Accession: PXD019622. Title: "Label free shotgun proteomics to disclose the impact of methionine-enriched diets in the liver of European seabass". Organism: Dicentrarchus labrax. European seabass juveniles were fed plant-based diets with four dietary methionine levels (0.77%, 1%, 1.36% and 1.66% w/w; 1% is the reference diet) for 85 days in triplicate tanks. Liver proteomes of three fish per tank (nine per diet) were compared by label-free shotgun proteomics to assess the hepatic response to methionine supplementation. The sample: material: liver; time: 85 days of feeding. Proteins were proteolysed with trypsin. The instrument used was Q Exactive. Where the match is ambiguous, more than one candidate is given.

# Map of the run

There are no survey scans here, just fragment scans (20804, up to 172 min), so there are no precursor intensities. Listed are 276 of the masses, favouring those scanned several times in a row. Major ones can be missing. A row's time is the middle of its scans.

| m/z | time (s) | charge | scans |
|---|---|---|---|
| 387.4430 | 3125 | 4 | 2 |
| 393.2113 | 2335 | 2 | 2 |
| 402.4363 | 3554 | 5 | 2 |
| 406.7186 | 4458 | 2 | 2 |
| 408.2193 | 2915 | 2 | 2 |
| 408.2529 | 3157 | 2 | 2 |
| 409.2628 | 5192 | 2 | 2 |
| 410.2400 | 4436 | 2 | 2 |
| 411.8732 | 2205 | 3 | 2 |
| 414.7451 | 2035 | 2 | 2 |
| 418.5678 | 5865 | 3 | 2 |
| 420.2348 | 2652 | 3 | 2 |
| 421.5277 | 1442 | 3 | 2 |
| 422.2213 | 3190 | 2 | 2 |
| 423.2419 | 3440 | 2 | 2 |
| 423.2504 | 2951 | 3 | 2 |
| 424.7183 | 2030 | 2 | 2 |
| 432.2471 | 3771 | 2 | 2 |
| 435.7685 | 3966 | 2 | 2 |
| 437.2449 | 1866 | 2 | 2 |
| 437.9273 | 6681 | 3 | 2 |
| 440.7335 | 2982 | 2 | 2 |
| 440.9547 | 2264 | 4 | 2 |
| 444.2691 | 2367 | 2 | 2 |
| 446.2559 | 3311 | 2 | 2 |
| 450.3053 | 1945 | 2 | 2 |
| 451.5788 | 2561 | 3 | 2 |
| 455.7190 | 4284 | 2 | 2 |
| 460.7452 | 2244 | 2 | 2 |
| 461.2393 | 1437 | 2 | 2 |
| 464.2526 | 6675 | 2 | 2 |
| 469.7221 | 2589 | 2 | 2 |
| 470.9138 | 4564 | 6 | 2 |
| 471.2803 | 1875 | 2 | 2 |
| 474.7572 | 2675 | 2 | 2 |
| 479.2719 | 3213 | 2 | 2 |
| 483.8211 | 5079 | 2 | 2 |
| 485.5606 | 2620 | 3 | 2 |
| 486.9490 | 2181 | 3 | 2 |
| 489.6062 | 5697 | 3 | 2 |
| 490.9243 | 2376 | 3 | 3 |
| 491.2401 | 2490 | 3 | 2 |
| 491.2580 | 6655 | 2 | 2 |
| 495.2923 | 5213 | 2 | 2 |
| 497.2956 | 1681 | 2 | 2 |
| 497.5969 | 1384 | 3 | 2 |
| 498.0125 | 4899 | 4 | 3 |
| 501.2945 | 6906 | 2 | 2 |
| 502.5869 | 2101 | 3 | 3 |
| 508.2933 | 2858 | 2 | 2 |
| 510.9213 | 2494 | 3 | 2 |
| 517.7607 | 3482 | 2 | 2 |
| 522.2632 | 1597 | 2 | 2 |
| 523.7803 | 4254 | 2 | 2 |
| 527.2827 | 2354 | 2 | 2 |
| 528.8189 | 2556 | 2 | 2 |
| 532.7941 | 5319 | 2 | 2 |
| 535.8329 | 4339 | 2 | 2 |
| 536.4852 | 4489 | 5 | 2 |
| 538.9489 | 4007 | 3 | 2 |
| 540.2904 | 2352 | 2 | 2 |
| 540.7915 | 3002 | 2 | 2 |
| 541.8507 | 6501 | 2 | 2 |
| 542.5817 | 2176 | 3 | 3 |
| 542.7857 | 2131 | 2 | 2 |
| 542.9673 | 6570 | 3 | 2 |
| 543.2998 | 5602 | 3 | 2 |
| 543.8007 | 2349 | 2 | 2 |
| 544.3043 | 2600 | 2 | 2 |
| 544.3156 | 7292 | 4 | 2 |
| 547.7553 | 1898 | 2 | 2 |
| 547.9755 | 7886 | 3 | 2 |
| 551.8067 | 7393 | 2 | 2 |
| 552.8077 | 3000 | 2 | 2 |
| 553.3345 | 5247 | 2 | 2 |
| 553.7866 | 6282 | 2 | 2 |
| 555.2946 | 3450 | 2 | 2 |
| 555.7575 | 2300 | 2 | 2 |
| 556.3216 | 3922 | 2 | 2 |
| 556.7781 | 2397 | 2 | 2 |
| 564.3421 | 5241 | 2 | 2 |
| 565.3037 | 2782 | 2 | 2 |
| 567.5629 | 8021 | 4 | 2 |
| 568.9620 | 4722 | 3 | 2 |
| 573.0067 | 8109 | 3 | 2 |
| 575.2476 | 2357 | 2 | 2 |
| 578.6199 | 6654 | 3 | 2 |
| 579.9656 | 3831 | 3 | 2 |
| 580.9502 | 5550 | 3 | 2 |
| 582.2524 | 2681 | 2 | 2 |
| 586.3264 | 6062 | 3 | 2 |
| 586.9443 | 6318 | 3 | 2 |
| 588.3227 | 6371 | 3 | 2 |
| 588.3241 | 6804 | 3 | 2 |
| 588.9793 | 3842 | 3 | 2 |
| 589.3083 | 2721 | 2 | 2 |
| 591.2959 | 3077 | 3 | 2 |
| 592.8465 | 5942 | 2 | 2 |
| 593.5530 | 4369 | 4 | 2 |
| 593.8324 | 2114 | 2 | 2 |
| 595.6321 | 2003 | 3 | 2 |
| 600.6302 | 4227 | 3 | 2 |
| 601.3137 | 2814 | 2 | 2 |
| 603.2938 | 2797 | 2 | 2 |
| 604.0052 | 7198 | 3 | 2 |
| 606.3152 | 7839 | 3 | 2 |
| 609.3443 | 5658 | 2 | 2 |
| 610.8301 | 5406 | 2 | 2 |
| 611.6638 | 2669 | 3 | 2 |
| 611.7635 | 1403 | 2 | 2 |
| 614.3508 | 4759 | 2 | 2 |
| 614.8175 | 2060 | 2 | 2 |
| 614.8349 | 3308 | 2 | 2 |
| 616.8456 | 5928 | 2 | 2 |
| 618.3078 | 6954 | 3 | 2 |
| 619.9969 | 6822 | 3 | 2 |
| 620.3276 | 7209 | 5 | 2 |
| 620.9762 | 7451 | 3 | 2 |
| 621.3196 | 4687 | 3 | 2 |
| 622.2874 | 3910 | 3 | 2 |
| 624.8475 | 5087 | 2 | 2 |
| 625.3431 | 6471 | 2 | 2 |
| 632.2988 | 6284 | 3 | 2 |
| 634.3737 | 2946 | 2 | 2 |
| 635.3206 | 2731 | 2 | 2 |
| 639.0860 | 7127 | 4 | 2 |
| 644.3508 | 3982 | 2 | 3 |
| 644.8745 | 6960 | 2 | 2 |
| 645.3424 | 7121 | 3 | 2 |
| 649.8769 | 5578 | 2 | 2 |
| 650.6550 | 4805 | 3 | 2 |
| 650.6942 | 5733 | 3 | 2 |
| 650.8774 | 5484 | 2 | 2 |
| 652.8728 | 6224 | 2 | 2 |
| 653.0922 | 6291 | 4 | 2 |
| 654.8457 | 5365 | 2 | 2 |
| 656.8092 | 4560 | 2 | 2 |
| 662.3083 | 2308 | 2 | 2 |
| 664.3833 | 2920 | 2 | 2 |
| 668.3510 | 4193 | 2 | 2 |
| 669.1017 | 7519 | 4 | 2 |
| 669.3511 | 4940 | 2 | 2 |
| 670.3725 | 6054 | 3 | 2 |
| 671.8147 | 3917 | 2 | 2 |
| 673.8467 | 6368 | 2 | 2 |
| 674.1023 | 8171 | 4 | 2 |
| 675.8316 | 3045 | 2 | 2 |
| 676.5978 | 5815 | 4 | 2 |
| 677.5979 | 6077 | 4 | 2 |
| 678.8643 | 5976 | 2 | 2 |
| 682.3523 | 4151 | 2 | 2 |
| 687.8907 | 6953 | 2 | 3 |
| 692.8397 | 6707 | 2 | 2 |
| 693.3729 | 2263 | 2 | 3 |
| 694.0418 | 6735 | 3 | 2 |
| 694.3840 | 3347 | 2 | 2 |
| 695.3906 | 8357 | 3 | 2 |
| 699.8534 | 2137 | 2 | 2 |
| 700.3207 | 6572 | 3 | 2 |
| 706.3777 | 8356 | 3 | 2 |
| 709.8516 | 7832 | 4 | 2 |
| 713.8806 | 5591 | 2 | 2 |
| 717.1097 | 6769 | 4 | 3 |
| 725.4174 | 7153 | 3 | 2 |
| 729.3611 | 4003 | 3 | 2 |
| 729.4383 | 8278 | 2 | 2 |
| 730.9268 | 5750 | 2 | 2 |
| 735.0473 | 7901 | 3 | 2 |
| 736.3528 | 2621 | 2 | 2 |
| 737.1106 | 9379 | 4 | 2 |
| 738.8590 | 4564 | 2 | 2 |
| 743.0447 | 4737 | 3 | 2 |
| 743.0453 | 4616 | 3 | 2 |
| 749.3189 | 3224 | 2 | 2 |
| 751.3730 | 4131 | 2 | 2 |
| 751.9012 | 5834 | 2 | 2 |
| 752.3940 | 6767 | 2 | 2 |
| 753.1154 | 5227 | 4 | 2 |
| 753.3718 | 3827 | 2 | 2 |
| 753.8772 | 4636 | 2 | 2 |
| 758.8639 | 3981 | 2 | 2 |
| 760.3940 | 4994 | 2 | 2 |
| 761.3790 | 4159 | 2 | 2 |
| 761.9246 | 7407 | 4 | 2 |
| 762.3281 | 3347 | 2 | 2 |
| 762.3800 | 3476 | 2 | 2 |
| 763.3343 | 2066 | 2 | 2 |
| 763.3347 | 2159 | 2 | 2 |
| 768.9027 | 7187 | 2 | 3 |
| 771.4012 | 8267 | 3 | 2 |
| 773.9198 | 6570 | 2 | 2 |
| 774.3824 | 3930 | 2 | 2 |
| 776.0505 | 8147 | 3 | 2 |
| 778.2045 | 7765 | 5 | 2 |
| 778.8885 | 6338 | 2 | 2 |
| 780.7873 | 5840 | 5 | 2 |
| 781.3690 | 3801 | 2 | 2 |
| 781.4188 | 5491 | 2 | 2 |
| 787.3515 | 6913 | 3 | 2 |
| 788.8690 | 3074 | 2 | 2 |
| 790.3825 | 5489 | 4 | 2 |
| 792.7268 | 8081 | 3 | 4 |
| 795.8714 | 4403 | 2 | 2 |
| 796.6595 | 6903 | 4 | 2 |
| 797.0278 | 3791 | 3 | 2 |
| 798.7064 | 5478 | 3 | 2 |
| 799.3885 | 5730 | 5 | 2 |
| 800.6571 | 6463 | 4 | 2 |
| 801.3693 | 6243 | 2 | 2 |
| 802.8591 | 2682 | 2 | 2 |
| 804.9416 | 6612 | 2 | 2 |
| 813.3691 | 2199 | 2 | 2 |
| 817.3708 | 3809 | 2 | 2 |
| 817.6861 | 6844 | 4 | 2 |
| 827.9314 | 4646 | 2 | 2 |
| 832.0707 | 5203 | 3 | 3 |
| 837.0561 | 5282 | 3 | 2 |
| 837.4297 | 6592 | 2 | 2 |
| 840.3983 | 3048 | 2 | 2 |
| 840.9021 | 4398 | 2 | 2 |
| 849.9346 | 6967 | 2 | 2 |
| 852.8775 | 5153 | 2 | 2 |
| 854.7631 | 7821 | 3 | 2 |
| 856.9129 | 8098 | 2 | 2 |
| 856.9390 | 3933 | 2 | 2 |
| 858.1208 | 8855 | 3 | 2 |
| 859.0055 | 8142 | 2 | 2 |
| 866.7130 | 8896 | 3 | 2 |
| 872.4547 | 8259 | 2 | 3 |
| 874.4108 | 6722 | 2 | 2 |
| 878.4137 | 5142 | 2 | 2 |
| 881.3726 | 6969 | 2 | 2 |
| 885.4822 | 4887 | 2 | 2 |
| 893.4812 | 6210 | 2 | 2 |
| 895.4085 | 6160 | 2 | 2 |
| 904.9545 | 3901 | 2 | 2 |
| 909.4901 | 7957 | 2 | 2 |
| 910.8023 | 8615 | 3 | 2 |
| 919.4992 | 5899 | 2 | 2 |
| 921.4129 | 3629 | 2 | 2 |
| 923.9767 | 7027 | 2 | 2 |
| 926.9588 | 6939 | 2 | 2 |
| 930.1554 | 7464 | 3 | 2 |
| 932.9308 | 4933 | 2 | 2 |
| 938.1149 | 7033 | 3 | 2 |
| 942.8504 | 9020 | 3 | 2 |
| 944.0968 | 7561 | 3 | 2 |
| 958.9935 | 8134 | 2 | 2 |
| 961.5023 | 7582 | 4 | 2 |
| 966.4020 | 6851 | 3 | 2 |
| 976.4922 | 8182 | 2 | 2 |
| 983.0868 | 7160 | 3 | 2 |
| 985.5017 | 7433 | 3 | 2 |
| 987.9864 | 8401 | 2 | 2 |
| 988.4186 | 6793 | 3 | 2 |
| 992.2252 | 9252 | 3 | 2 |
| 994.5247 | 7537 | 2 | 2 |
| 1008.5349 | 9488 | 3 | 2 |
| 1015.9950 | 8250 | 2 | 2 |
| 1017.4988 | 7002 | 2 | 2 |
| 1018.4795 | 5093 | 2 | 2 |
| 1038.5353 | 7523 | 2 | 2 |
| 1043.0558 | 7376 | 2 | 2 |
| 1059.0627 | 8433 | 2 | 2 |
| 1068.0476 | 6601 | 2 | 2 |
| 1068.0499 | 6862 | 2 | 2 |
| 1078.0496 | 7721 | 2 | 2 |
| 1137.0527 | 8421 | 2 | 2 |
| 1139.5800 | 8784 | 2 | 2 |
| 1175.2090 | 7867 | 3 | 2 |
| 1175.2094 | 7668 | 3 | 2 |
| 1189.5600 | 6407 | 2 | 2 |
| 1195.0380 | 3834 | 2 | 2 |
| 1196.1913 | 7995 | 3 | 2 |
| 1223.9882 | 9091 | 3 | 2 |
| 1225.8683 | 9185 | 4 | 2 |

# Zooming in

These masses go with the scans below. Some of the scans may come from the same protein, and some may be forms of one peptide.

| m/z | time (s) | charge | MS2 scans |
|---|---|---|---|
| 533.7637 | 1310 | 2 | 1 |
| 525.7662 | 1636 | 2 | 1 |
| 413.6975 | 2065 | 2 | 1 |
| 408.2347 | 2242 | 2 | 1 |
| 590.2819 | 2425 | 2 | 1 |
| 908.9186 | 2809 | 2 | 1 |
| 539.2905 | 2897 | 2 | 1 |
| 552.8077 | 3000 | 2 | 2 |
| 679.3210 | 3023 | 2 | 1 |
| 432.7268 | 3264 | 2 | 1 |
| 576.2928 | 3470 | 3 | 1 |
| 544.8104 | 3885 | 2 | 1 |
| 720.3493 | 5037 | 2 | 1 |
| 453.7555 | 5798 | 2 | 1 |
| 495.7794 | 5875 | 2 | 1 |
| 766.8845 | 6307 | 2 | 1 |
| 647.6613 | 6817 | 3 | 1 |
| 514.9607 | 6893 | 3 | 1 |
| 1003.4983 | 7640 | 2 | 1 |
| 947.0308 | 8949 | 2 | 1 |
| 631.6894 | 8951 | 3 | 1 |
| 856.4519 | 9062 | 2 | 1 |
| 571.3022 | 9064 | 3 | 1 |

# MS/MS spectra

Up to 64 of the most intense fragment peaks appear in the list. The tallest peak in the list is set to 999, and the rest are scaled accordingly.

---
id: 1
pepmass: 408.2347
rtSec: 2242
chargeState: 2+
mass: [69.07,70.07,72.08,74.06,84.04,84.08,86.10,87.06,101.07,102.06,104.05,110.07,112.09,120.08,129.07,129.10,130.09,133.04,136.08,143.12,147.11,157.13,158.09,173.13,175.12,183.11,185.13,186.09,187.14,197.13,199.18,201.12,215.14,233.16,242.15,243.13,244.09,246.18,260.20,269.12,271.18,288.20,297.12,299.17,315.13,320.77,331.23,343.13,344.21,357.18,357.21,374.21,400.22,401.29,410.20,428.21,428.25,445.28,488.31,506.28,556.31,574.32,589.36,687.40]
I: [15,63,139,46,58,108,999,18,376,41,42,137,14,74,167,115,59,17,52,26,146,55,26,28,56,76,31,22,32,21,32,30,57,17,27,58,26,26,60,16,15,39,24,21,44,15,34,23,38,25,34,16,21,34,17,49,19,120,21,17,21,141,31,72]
Rank 1: GALENALK (secure, 99%)
Fragment ions: 86.10 -> imm. L/I, 101.07 -> a2, 129.07 -> b2, 147.11 -> y1, 574.32 -> y5, 445.28 -> y4, 129.10 -> y1-H2O, 84.08 -> imm. K-NH3, 687.40 -> y6, 260.20 -> y2, 130.09 -> y1-NH3, 84.04 -> imm. E-H2O, 243.13 -> LE internal, 215.14 -> LE-CO internal, 157.13 -> AL-CO internal, 428.21 -> ALEN internal, 315.13 -> ENA internal, 102.06 -> imm. E, 344.21 -> y6++, 331.23 -> y3, 185.13 -> AL internal, 242.15 -> b3, 244.09 -> EN internal, 158.09 -> NA-CO internal, 357.18 -> LEN internal, 297.12 -> ENA-H2O internal, 186.09 -> NA internal, 556.31 -> y5-H2O, 299.17 -> NAL internal, 428.25 -> y4-NH3, 87.06 -> imm. N

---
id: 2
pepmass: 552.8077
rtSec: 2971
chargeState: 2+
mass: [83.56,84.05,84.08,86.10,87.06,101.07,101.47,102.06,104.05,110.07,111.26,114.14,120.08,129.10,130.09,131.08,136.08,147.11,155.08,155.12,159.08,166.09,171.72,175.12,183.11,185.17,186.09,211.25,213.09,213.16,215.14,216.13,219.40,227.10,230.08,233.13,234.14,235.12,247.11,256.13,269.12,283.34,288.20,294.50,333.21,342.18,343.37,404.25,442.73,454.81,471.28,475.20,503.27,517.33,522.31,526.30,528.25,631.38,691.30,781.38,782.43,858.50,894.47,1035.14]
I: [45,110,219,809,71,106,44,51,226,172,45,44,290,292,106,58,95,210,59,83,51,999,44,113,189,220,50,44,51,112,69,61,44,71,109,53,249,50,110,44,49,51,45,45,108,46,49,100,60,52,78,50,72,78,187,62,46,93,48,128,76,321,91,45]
Rank 1: VM(ox)GGINLAVSK (secure, 99%)
Fragment ions: 86.10 -> imm. L/I, 858.50 -> y9, 129.10 -> y1-H2O, 234.14 -> y2, 104.05 -> imm. M, 84.08 -> imm. K-NH3, 147.11 -> y1, 183.11 -> b2-CH4SO, 247.11 -> b2, 333.21 -> y3, 130.09 -> y1-NH3, 404.25 -> y4, 631.38 -> y6, 471.28 -> y10-CH4SO++, 517.33 -> y5, 503.27 -> y10++, 87.06 -> imm. N, 216.13 -> y2-H2O, 342.18 -> GGIN internal

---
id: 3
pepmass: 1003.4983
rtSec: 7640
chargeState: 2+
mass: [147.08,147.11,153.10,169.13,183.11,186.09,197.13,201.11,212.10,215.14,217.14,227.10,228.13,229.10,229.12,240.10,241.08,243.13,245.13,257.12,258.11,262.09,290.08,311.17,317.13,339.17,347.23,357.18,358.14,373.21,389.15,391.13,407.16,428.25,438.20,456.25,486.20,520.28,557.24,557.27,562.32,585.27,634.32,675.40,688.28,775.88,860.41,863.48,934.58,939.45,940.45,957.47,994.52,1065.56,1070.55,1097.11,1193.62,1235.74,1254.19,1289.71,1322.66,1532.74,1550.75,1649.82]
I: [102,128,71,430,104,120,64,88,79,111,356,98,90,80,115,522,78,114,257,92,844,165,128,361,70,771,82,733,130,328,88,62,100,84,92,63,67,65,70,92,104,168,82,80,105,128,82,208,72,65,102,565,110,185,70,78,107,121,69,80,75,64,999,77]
Rank 1: EQVVPMEQAMSTLSQSIK (secure, 99%)
Fragment ions: 1550.75 -> y14, 258.11 -> b2, 339.17 -> b3-H2O, 357.18 -> b3, 240.10 -> b2-H2O, 169.13 -> VP-CO internal, 863.48 -> y8, 1065.56 -> y10, 358.14 -> PME internal, 775.88 -> y14++, 147.11 -> y1, 215.14 -> TL internal, 994.52 -> y9, 1193.62 -> y11, 688.28 -> PMEQAM internal, 562.32 -> y5, 228.13 -> QV internal, 201.11 -> PM-CO internal, 389.15 -> MEQ internal, 428.25 -> a4, 347.23 -> y3, 675.40 -> y6, 229.10 -> PM internal, 241.08 -> b2-NH3, 1649.82 -> y15, 1322.66 -> y12, 557.24 -> PMEQA internal, 486.20 -> PMEQ internal, 197.13 -> VP internal, 1532.74 -> y14-H2O, 456.25 -> b4

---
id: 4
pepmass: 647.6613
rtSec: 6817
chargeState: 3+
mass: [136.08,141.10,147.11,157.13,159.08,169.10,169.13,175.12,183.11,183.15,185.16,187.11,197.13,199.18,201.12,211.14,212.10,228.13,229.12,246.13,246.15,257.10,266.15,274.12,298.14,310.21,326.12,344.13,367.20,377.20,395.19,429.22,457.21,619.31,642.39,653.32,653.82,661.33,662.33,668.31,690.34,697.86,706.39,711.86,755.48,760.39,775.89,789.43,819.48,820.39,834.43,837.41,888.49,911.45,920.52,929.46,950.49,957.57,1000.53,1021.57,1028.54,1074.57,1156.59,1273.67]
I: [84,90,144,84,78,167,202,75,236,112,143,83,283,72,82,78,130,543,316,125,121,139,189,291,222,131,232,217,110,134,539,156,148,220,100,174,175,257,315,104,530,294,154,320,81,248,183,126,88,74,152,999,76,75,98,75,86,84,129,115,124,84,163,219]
Rank 1: LC(cam)PPAEPGTFRPWSVQV (probable, 90%)
Fragment ions: 228.13 -> y2-H2O, 229.12 -> y2-NH3, 662.33 -> b12++, 274.12 -> b2, 1273.67 -> y11, 653.82 -> b12-H2O++ M+1, 653.32 -> b12-H2O++, 834.43 -> y15++, 1000.53 -> y8-H2O, 246.13 -> a2, 246.15 -> y2, 668.31 -> b6

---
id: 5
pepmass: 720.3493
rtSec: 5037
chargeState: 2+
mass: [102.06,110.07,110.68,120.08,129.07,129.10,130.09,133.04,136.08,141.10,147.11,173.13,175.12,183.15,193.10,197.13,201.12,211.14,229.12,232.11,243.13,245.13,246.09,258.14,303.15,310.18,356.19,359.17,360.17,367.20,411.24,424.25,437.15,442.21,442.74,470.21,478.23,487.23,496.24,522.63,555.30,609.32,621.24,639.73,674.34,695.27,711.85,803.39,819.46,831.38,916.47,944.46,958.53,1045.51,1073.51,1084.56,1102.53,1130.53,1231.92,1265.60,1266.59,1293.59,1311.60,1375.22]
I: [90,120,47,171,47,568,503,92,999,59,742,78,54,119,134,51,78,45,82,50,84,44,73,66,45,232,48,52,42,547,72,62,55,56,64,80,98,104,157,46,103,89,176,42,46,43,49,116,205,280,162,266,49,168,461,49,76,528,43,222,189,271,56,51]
Rank 1: C(pyrocam)TGYRPILEGYK (outside chance, 35%)
Fragment ions: 136.08 -> imm. Y, 147.11 -> y1, 129.10 -> y1-H2O, 367.20 -> y3, 1130.53 -> b10, 130.09 -> y1-NH3, 1073.51 -> b9, 831.38 -> b7, 1293.59 -> b11, 944.46 -> b8, 310.18 -> y2, 1265.60 -> a11, 819.46 -> y7, 621.24 -> b5, 1045.51 -> a9, 916.47 -> a8, 496.24 -> y4, 183.15 -> PI-CO internal, 803.39 -> a7, 478.23 -> y4-H2O, 102.06 -> imm. E, 609.32 -> y5, 243.13 -> LE internal, 1102.53 -> a10, 958.53 -> y8-NH3, 211.14 -> PI internal

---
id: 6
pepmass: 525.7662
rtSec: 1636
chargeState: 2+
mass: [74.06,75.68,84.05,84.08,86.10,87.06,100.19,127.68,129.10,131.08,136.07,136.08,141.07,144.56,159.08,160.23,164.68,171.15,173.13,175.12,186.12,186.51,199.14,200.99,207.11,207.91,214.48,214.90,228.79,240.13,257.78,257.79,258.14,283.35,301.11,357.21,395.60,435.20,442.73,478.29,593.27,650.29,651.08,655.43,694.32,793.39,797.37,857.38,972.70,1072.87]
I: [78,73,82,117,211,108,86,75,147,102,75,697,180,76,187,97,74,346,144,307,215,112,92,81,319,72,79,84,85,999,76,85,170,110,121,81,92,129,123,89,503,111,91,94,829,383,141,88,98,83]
Rank 1: GTVVTGTMER (secure, 99%)
Fragment ions: 240.13 -> b3-H2O, 694.32 -> y6, 593.27 -> y5, 793.39 -> y7, 171.15 -> VV-CO internal, 175.12 -> y1, 159.08 -> b2, 141.07 -> b2-H2O, 258.14 -> b3, 435.20 -> y3, 131.08 -> a2, 199.14 -> VV internal, 84.05 -> imm. E-H2O, 357.21 -> b4, 74.06 -> imm. T

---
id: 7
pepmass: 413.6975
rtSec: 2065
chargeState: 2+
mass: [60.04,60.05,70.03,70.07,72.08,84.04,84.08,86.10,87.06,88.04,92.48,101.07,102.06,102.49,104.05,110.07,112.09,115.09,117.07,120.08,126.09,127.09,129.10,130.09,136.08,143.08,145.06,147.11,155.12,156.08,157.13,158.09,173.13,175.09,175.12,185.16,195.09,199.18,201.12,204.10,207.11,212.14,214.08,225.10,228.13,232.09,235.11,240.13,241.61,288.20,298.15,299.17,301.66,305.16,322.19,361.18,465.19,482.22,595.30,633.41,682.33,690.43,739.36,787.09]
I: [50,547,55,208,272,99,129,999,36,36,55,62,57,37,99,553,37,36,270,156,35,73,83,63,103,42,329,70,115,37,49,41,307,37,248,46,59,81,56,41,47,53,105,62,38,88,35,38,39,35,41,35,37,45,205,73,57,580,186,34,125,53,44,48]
Rank 1: SGSLC(cam)FR (secure, 99%)
Fragment ions: 86.10 -> imm. L/I, 482.22 -> y3, 145.06 -> b2, 173.13 -> SL-CO internal, 117.07 -> a2, 175.12 -> y1, 322.19 -> y2, 595.30 -> y4, 120.08 -> imm. F, 682.33 -> y5, 214.08 -> b3-H2O, 232.09 -> b3, 361.18 -> y6-H2O++, 465.19 -> y3-NH3, 201.12 -> SL internal, 60.04 -> a1, 305.16 -> y2-NH3, 739.36 -> y6, 158.09 -> y1-NH3, 204.10 -> a3, 298.15 -> y4++, 112.09 -> imm. R-NH3

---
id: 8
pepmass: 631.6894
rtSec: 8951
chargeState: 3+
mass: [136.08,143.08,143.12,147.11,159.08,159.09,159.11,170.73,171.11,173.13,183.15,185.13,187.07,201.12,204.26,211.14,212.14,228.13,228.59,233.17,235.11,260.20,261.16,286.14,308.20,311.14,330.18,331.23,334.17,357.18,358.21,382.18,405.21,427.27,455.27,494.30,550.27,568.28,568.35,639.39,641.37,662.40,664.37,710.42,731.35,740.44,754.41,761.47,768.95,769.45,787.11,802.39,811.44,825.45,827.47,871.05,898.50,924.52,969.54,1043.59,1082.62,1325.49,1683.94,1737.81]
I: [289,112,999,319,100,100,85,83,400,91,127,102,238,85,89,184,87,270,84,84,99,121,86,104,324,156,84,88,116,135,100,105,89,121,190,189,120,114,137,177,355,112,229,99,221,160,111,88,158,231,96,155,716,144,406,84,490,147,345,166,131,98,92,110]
Rank 1: AVGEPPLFLAASVFYAIK (secure, 99%)
Fragment ions: 143.12 -> a2, 811.44 -> b8, 898.50 -> y8, 827.47 -> y7, 171.11 -> b2, 641.37 -> y5, 969.54 -> y9, 308.20 -> PPL internal, 147.11 -> y1, 136.08 -> imm. Y, 228.13 -> b3, 187.07 -> GE internal, 769.45 -> y14++ M+1, 664.37 -> b7, 455.27 -> PPLF internal, 494.30 -> y4, 211.14 -> PL internal, 639.39 -> PPLFLA internal, 740.44 -> y6, 768.95 -> y14++, 311.14 -> FY internal, 924.52 -> b9, 568.35 -> PPLFL internal, 357.18 -> b4, 1082.62 -> y10, 183.15 -> PL-CO internal, 260.20 -> y2, 334.17 -> SVF internal, 143.08 -> AA internal, 382.18 -> FYA internal, 286.14 -> VGE internal, 185.13 -> LA internal, 159.08 -> AS internal, 358.21 -> PLF internal, 235.11 -> YA internal, 405.21 -> ASVF internal, 331.23 -> y3, 261.16 -> LF internal, 233.17 -> LF-CO internal

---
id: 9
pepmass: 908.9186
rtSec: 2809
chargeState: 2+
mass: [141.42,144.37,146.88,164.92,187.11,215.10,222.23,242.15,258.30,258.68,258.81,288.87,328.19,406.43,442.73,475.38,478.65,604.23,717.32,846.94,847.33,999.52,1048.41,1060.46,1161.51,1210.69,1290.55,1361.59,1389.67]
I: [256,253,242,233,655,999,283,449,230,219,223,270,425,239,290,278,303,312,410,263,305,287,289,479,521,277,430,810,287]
Rank 1: DVLQAETSQQLC(cam)C(cam)HK (secure, 99%)
Fragment ions: 215.10 -> b2, 1361.59 -> y11, 187.11 -> a2, 1161.51 -> y9, 1060.46 -> y8, 242.15 -> LQ internal, 1290.55 -> y10, 328.19 -> b3, 717.32 -> y5, 604.23 -> y4

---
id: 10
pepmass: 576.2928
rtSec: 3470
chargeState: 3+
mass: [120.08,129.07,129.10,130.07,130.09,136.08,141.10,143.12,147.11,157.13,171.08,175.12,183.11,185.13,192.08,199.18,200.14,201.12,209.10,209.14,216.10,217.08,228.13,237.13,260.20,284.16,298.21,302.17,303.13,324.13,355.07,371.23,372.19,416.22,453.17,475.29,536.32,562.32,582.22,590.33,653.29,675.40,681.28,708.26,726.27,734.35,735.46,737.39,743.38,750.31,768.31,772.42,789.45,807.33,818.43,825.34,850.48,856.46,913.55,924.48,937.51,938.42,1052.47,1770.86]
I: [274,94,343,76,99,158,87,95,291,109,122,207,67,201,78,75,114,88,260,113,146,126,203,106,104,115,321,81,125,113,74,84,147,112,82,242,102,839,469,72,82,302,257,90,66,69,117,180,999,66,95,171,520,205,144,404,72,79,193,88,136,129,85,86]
Rank 1: AHDEEVSGLNLSSQIK (secure, 99%)
Fragment ions: 562.32 -> y5, 789.45 -> y7, 582.22 -> b5, 825.34 -> b8, 129.10 -> y1-H2O, 675.40 -> y6, 147.11 -> y1, 209.10 -> b2, 681.28 -> b6, 475.29 -> y4, 807.33 -> b8-H2O, 228.13 -> LN internal, 772.42 -> y7-NH3, 216.10 -> SQ internal, 938.42 -> b9, 303.13 -> SSQ internal, 200.14 -> LN-CO internal, 324.13 -> b3, 416.22 -> LSSQ internal, 260.20 -> y2, 130.09 -> y1-NH3, 768.31 -> b7, 201.12 -> LS internal, 1052.47 -> b10, 371.23 -> y3-NH3, 453.17 -> b4, 653.29 -> a6, 183.11 -> LS-H2O internal, 750.31 -> b7-H2O

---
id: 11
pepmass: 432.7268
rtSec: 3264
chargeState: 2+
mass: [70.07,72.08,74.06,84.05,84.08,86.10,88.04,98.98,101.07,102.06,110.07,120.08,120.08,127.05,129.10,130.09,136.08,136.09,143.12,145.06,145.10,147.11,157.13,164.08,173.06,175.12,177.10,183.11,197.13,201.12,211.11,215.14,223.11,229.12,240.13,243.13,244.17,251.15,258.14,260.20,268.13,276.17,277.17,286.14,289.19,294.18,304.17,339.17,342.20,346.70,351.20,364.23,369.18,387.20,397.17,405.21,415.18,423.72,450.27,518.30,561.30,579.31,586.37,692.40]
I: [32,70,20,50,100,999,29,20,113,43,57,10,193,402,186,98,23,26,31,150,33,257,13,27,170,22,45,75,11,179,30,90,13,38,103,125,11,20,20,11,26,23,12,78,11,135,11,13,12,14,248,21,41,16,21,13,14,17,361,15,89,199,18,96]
Rank 1: GDLEVGFK (secure, 99%)
Fragment ions: 86.10 -> imm. L/I, 450.27 -> y4, 147.11 -> y1, 351.20 -> y3, 579.31 -> y5, 120.08 -> imm. F, 129.10 -> y1-H2O, 201.12 -> DL-CO internal, 173.06 -> b2, 145.06 -> a2, 294.18 -> y2, 243.13 -> LE internal, 84.08 -> imm. K-NH3, 130.09 -> y1-NH3, 692.40 -> y6, 215.14 -> LE-CO internal, 561.30 -> y5-H2O, 286.14 -> b3, 72.08 -> imm. V, 84.05 -> imm. E-H2O, 102.06 -> imm. E, 229.12 -> DL internal, 88.04 -> imm. D, 268.13 -> b3-H2O, 276.17 -> y2-H2O, 397.17 -> b4-H2O, 258.14 -> a3, 423.72 -> precursor-H2O++, 415.18 -> b4, 346.70 -> y6++, 342.20 -> LEV internal, 304.17 -> VGF internal

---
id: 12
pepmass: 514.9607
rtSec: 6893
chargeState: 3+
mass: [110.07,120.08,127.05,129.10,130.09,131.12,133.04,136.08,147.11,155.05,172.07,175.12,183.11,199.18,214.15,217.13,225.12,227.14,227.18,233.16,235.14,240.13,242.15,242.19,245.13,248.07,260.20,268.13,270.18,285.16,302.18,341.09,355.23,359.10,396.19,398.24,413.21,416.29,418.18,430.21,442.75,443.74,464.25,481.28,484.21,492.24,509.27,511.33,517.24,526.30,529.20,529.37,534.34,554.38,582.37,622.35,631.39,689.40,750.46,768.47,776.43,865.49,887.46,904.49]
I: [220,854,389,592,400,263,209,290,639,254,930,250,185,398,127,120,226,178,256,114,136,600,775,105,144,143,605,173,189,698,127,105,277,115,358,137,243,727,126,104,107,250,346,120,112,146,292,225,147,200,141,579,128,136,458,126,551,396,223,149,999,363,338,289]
Rank 1: GNLQLLQSC(cam)LGVLK (secure, 99%)
Fragment ions: 776.43 -> y7, 172.07 -> b2, 242.15 -> LQ internal, 416.29 -> y4, 285.16 -> b3, 147.11 -> y1, 260.20 -> y2, 129.10 -> y1-H2O, 529.37 -> y5, 130.09 -> y1-NH3, 199.18 -> LL-CO internal, 689.40 -> y6, 396.19 -> b4-NH3, 887.46 -> y8-NH3, 509.27 -> b5-NH3, 904.49 -> y8, 355.23 -> LQL internal, 227.18 -> LL internal, 155.05 -> b2-NH3, 443.74 -> y8-H2O++, 413.21 -> b4, 133.04 -> imm. C(cam), 526.30 -> b5, 270.18 -> LGV internal, 268.13 -> b3-NH3, 248.07 -> SC(cam) internal, 214.15 -> LQ-CO internal, 418.18 -> SC(cam)LG internal, 622.35 -> b6-NH3, 242.19 -> y2-H2O, 430.21 -> C(cam)LGV internal

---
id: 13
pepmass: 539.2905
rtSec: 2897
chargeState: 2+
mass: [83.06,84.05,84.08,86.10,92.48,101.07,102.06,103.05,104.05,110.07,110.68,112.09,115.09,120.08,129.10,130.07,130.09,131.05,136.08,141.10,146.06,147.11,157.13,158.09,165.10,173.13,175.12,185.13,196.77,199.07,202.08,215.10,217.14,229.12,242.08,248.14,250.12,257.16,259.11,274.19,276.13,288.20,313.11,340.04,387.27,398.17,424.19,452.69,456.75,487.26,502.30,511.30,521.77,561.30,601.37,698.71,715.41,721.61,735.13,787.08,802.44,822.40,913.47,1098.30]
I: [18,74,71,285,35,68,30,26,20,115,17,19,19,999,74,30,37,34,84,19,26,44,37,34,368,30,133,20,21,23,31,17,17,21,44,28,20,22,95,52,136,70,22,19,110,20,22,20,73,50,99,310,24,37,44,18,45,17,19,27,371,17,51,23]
Rank 1: FQSNVDIVR (secure, 99%)
Fragment ions: 120.08 -> imm. F, 802.44 -> y7, 86.10 -> imm. L/I, 276.13 -> b2, 175.12 -> y1, 387.27 -> y3, 502.30 -> y4, 259.11 -> b2-NH3, 84.05 -> imm. Q-NH3, 456.75 -> y8-H2O++, 101.07 -> imm. Q, 274.19 -> y2, 913.47 -> y8-NH3, 715.41 -> y6, 601.37 -> y5, 158.09 -> y1-NH3, 202.08 -> SN internal, 248.14 -> a2, 257.16 -> y2-NH3, 229.12 -> DI internal, 112.09 -> imm. R-NH3, 215.10 -> VD internal

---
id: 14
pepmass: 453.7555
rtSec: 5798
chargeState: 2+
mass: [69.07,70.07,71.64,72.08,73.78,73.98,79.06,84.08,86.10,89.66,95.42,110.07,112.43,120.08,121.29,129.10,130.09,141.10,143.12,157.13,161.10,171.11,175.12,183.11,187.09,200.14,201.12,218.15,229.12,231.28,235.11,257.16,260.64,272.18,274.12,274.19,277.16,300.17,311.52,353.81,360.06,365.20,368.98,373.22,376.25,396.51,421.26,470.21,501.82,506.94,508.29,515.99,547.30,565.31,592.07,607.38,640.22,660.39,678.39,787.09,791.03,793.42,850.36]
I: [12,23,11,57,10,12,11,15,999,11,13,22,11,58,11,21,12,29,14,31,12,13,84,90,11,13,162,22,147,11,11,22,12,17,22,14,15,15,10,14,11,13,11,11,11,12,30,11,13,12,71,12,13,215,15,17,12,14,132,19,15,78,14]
Rank 1: LDLGSFVR (secure, 99%)
Fragment ions: 86.10 -> imm. L/I, 565.31 -> y5, 201.12 -> a2, 229.12 -> b2, 678.39 -> y6, 175.12 -> y1, 793.42 -> y7, 508.29 -> y4, 120.08 -> imm. F, 72.08 -> imm. V, 421.26 -> y3, 257.16 -> y2-NH3, 660.39 -> y6-H2O, 274.19 -> y2, 143.12 -> LG-CO internal, 547.30 -> y5-H2O, 171.11 -> LG internal, 235.11 -> SF internal

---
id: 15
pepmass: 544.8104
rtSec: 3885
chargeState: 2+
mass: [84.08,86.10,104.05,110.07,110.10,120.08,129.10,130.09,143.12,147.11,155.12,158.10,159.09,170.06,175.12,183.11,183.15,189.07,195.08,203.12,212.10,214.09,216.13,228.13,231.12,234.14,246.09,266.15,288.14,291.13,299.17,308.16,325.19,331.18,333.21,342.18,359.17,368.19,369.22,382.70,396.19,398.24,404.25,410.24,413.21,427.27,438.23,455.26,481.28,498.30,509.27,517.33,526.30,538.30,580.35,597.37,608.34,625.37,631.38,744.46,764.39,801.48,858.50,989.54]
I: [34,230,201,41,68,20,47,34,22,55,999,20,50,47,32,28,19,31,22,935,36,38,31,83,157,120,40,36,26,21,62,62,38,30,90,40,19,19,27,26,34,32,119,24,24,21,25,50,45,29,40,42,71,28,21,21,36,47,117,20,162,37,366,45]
Against scan 2, the neutral mass is about 15.99 Da lighter. Recurring here: that scan's y1, y2, y3, y4, y5, y6 and y9. Moved by the same mass: that scan's b2 to 231.12.
Rank 1: VMGGINLAVSK (secure, 99%)
Fragment ions: 203.12 -> a2, 858.50 -> y9, 86.10 -> imm. L/I, 104.05 -> imm. M, 231.12 -> b2, 234.14 -> y2, 404.25 -> y4, 631.38 -> y6, 333.21 -> y3, 228.13 -> IN internal, 299.17 -> NLA internal, 147.11 -> y1, 129.10 -> y1-H2O, 989.54 -> y10, 517.33 -> y5, 342.18 -> GGIN internal, 246.09 -> MGG internal, 801.48 -> y8, 130.09 -> y1-NH3, 84.08 -> imm. K-NH3, 398.24 -> GINL internal, 216.13 -> y2-H2O, 189.07 -> MG internal, 288.14 -> b3, 744.46 -> y7, 359.17 -> MGGI internal

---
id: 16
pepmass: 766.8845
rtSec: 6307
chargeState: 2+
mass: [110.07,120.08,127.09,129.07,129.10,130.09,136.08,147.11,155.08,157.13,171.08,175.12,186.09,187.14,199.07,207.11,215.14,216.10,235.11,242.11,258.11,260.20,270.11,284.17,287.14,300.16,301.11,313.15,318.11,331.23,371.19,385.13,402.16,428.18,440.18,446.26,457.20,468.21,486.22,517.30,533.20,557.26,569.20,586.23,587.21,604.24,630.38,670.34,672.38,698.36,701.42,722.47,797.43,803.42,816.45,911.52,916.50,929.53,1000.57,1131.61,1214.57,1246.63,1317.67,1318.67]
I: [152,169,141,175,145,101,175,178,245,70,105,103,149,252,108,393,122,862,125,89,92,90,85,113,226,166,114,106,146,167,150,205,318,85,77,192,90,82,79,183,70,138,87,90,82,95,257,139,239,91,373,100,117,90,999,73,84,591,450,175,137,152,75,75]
Rank 1: no peptide assigned

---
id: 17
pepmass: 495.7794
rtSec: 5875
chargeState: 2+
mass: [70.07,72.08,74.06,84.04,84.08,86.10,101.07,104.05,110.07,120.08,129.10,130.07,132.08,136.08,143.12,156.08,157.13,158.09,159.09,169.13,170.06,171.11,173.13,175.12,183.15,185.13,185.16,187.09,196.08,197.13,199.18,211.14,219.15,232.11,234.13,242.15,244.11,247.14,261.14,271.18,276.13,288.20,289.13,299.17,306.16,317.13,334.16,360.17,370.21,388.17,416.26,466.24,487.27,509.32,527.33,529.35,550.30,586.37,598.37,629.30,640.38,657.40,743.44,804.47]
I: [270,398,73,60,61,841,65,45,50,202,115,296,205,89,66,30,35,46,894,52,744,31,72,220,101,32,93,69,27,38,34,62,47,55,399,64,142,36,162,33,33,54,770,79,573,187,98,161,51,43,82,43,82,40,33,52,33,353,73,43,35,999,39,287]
Rank 1: WFAGLQIR (secure, 99%)
Fragment ions: 657.40 -> y6, 159.09 -> imm. W, 86.10 -> imm. L/I, 306.16 -> a2, 586.37 -> y5, 804.47 -> y7, 175.12 -> y1, 120.08 -> imm. F, 334.16 -> b2, 416.26 -> y3, 487.27 -> precursor-NH3++, 299.17 -> GLQ internal, 143.12 -> GL-CO internal, 101.07 -> imm. Q, 242.15 -> LQ internal, 84.04 -> imm. Q-NH3, 288.20 -> y2, 529.35 -> y4, 370.21 -> AGLQ internal, 158.09 -> y1-NH3, 640.38 -> y6-NH3, 276.13 -> FAG internal, 271.18 -> y2-NH3, 171.11 -> GL internal

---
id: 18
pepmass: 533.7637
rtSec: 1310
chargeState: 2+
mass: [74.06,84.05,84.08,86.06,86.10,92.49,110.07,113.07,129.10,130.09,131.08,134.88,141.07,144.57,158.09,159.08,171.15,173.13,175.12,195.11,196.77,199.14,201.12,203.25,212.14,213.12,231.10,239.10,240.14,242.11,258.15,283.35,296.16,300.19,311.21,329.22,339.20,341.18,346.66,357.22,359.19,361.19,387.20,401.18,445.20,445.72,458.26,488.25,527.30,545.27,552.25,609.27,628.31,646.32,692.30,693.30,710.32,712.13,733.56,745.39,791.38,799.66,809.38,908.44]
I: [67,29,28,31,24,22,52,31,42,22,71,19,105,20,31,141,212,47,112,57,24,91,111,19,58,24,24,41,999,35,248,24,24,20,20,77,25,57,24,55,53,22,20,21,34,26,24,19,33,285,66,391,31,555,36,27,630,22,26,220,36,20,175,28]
Relative to scan 6, this peptide measures about 15.99 Da heavier. Shared peaks include scan 6's b2, b3, b4 and y1. Moved by the same mass: that scan's y5 to 609.27, y6 to 710.32, y7 to 809.38.
Rank 1: GTVVTGTM(ox)ER (secure, 99%)
Fragment ions: 240.14 -> b3-H2O, 710.32 -> y6, 646.32 -> y6-CH4SO, 609.27 -> y5, 545.27 -> y5-CH4SO, 258.15 -> b3, 745.39 -> y7-CH4SO, 171.15 -> VV-CO internal, 809.38 -> y7, 159.08 -> b2, 175.12 -> y1, 201.12 -> TV internal, 141.07 -> b2-H2O, 199.14 -> VV internal, 329.22 -> a4, 131.08 -> a2, 74.06 -> imm. T, 552.25 -> y4, 357.22 -> b4, 359.19 -> VTGT internal, 173.13 -> TV-CO internal, 692.30 -> y6-H2O, 791.38 -> y7-H2O, 158.09 -> y1-NH3, 84.05 -> imm. E-H2O, 445.72 -> y8-H2O++, 339.20 -> b4-H2O, 458.26 -> b5, 346.66 -> y6-H2O++, 300.19 -> TVV internal, 387.20 -> y3-CH4SO, 488.25 -> y4-CH4SO

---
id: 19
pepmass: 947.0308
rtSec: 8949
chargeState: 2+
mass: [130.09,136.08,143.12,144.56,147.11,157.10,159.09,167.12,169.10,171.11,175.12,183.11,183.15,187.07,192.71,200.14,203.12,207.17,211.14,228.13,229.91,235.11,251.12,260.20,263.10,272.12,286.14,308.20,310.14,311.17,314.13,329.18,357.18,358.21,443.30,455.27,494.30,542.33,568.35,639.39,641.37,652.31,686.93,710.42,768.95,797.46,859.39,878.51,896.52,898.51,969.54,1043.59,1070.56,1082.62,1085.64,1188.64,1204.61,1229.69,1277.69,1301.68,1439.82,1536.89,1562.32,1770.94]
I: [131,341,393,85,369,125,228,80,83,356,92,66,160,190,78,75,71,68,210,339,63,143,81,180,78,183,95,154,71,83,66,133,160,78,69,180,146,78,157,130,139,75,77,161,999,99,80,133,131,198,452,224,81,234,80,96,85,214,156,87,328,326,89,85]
Same neutral mass as scan 8, in a different charge state and at about the same time. Shared peaks include scan 8's y1, y2, y4, y5, y8, y9, y10 and y14++.
Rank 1: AVGEPPLFLAASVFYAIK (secure, 99%)
Fragment ions: 768.95 -> y14++, 969.54 -> y9, 143.12 -> a2, 147.11 -> y1, 171.11 -> b2, 136.08 -> imm. Y, 228.13 -> b3, 1439.82 -> y13, 1536.89 -> y14, 1082.62 -> y10, 1229.69 -> y11, 211.14 -> PL internal, 898.51 -> y8, 187.07 -> GE internal, 455.27 -> PPLF internal, 260.20 -> y2, 183.15 -> PL-CO internal, 357.18 -> b4, 568.35 -> PPLFL internal, 308.20 -> PPL internal, 494.30 -> y4, 235.11 -> YA internal, 641.37 -> y5, 329.18 -> a4, 130.09 -> y1-NH3, 639.39 -> PPLFLA internal, 157.10 -> VG internal, 286.14 -> VGE internal, 358.21 -> PLF internal, 542.33 -> PLFLA internal, 200.14 -> a3

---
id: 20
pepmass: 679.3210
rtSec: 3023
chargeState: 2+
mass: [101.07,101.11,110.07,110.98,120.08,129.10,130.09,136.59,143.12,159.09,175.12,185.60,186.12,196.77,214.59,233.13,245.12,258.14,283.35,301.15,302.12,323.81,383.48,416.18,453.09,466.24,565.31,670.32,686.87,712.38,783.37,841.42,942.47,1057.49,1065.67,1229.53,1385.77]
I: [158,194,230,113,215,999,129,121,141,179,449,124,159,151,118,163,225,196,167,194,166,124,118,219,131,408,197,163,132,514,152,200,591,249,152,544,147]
Rank 1: KGDDTEFVGFSR (secure, 99%)
Fragment ions: 942.47 -> y8, 1229.53 -> y11, 712.38 -> y6, 175.12 -> y1, 466.24 -> y4, 1057.49 -> y9, 245.12 -> y2-NH3, 416.18 -> b4, 120.08 -> imm. F, 841.42 -> y7, 565.31 -> y5, 301.15 -> b3, 101.11 -> a1, 670.32 -> precursor-H2O++, 186.12 -> b2

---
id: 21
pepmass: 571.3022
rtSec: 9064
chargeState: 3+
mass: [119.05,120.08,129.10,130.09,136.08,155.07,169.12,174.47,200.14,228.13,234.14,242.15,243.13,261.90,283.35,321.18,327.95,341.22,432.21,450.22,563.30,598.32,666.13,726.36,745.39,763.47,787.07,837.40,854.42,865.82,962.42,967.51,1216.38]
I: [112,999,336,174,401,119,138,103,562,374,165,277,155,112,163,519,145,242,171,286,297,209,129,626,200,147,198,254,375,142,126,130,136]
Rank 1: NLLQEFIQYIESSK (secure, 99%)
Fragment ions: 120.08 -> imm. F, 726.36 -> y6, 200.14 -> a2, 321.18 -> y3, 136.08 -> imm. Y, 854.42 -> y7, 228.13 -> b2, 129.10 -> y1-H2O, 563.30 -> y5, 450.22 -> y4, 242.15 -> LQ internal, 837.40 -> y7-NH3, 341.22 -> b3, 598.32 -> b5, 745.39 -> b6, 130.09 -> y1-NH3, 432.21 -> y4-H2O, 234.14 -> y2, 243.13 -> IE internal, 967.51 -> y8

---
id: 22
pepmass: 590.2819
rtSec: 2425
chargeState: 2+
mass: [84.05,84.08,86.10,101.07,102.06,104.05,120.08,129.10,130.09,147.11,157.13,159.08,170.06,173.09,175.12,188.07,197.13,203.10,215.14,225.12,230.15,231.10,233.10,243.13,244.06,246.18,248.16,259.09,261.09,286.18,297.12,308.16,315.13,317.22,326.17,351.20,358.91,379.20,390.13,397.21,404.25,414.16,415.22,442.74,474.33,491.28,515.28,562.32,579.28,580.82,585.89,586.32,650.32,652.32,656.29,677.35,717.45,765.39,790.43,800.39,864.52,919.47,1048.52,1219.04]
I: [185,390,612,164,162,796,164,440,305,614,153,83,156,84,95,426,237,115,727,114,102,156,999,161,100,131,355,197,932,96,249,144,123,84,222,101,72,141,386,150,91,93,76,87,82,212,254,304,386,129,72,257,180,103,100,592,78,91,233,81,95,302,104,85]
Rank 1: MEEIDASSAVK (secure, 99%)
Fragment ions: 233.10 -> a2, 261.09 -> b2, 104.05 -> imm. M, 215.14 -> EI-CO internal, 147.11 -> y1, 86.10 -> imm. L/I, 677.35 -> y7, 129.10 -> y1-H2O, 84.08 -> imm. K-NH3, 390.13 -> b3, 130.09 -> y1-NH3, 562.32 -> y6, 919.47 -> y9, 790.43 -> y8, 491.28 -> y5, 259.09 -> EE internal, 84.05 -> imm. E-H2O, 102.06 -> imm. E, 243.13 -> EI internal, 231.10 -> EE-CO internal, 246.18 -> y2, 225.12 -> EI-H2O internal, 1048.52 -> y10, 404.25 -> y4, 317.22 -> y3, 159.08 -> AS internal

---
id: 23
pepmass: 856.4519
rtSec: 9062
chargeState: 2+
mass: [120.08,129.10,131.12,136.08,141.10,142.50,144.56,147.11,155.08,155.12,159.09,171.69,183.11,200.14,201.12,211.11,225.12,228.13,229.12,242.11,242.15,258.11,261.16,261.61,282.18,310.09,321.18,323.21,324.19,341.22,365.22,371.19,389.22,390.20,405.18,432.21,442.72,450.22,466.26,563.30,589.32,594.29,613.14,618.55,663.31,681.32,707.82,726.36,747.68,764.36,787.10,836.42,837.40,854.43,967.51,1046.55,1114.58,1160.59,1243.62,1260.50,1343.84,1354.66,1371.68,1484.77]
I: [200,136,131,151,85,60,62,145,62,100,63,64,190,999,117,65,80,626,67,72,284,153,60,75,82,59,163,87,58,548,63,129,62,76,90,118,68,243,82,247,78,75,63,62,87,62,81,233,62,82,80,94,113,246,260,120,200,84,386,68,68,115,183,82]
Same neutral mass as scan 21, in a different charge state and at about the same time. Recurring here: scan 21's b2, b3, y3, y4, y5, y6, y7 and y8.
Rank 1: NLLQEFIQYIESSK (secure, 99%)
Fragment ions: 200.14 -> a2, 228.13 -> b2, 341.22 -> b3, 1243.62 -> y10, 242.15 -> LQ internal, 967.51 -> y8, 563.30 -> y5, 854.43 -> y7, 450.22 -> y4, 726.36 -> y6, 1114.58 -> y9, 120.08 -> imm. F, 1371.68 -> y11, 321.18 -> y3, 258.11 -> QE internal, 136.08 -> imm. Y, 147.11 -> y1, 129.10 -> y1-H2O, 371.19 -> LQE internal, 432.21 -> y4-H2O, 1354.66 -> y11-NH3, 837.40 -> y7-NH3, 836.42 -> y7-H2O, 405.18 -> QEF internal, 323.21 -> b3-H2O, 1484.77 -> y12, 390.20 -> EFI internal, 211.11 -> b2-NH3, 389.22 -> FIQ internal, 261.16 -> FI internal, 324.19 -> b3-NH3

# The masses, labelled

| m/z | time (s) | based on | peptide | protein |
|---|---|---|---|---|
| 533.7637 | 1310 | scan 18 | GTVVTGTM(ox)ER | tufm |
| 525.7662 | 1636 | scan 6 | GTVVTGTMER | tufm |
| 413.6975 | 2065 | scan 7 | SGSLC(cam)FR | Xanthine dehydrogenase/oxidase (A0A8C4EW54) |
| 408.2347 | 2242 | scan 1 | GALENALK | Prominin 1 b (A0A8C4I9I1) |
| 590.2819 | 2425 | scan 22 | MEEIDASSAVK | tardbpb |
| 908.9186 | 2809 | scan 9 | DVLQAETSQQLC(cam)C(cam)HK | PX domain-containing protein (A0A8P4GFU0) |
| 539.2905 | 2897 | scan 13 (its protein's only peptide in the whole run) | FQSNVDIVR | ACO2 (rests on one peptide) |
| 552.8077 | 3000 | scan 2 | VM(ox)GGINLAVSK | LA-Hbalpha1 (A0A1L6UZZ9) |
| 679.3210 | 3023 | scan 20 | KGDDTEFVGFSR | tufm |
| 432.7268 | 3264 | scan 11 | GDLEVGFK | Xanthine dehydrogenase/oxidase (A0A8C4EW54) |
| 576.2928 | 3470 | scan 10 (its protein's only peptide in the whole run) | AHDEEVSGLNLSSQIK | pwp1 (rests on one peptide) |
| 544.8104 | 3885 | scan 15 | VMGGINLAVSK | LA-Hbalpha1 (A0A1L6UZZ9) |
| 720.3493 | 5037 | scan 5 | C(pyrocam)TGYRPILEGYK (only a guess) | Xanthine dehydrogenase/oxidase (A0A8C4EW54), if the peptide is right |
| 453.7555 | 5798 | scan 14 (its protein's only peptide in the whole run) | LDLGSFVR | Fibrinogen C-terminal domain-containing protein (A0A8C4H4H1) (rests on one peptide) |
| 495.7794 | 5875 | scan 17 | WFAGLQIR | Xanthine dehydrogenase/oxidase (A0A8C4EW54) |
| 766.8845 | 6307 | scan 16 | unknown | - |
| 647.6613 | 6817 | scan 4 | LC(cam)PPAEPGTFRPWSVQV | Xanthine dehydrogenase/oxidase (A0A8C4EW54) |
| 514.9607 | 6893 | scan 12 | GNLQLLQSC(cam)LGVLK | PX domain-containing protein (A0A8P4GFU0) |
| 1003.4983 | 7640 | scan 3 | EQVVPMEQAMSTLSQSIK | Prominin 1 b (A0A8C4I9I1) |
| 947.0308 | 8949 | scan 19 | AVGEPPLFLAASVFYAIK | Xanthine dehydrogenase/oxidase (A0A8C4EW54) |
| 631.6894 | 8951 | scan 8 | AVGEPPLFLAASVFYAIK | Xanthine dehydrogenase/oxidase (A0A8C4EW54) |
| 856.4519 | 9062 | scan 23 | NLLQEFIQYIESSK | DDRGK domain-containing protein 1 (A0A8P4KSX0) |
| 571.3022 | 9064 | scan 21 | NLLQEFIQYIESSK | DDRGK domain-containing protein 1 (A0A8P4KSX0) |

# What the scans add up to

- Scans 1 and 3: 2 peptides of Prominin 1 b (A0A8C4I9I1). These scans cover residues 684-691 and 703-720 of its 870 residues.
- Scans 4, 7, 8, 11, 17 and 19: 5 peptides of Xanthine dehydrogenase/oxidase (A0A8C4EW54). These scans cover residues 208-214, 320-327, 701-708, 1242-1259 and 1297-1313 of its 1313 residues. Scan 5 may belong here too.
- Scans 6, 18 and 20: 2 peptides of Elongation factor Tu (tufm, A0A8P4GFF2). These scans cover residues 275-284 and 289-300 of its 453 residues.
- Scans 9 and 12: 2 peptides of PX domain-containing protein (A0A8P4GFU0). These scans cover residues 608-622 and 662-675 of its 678 residues.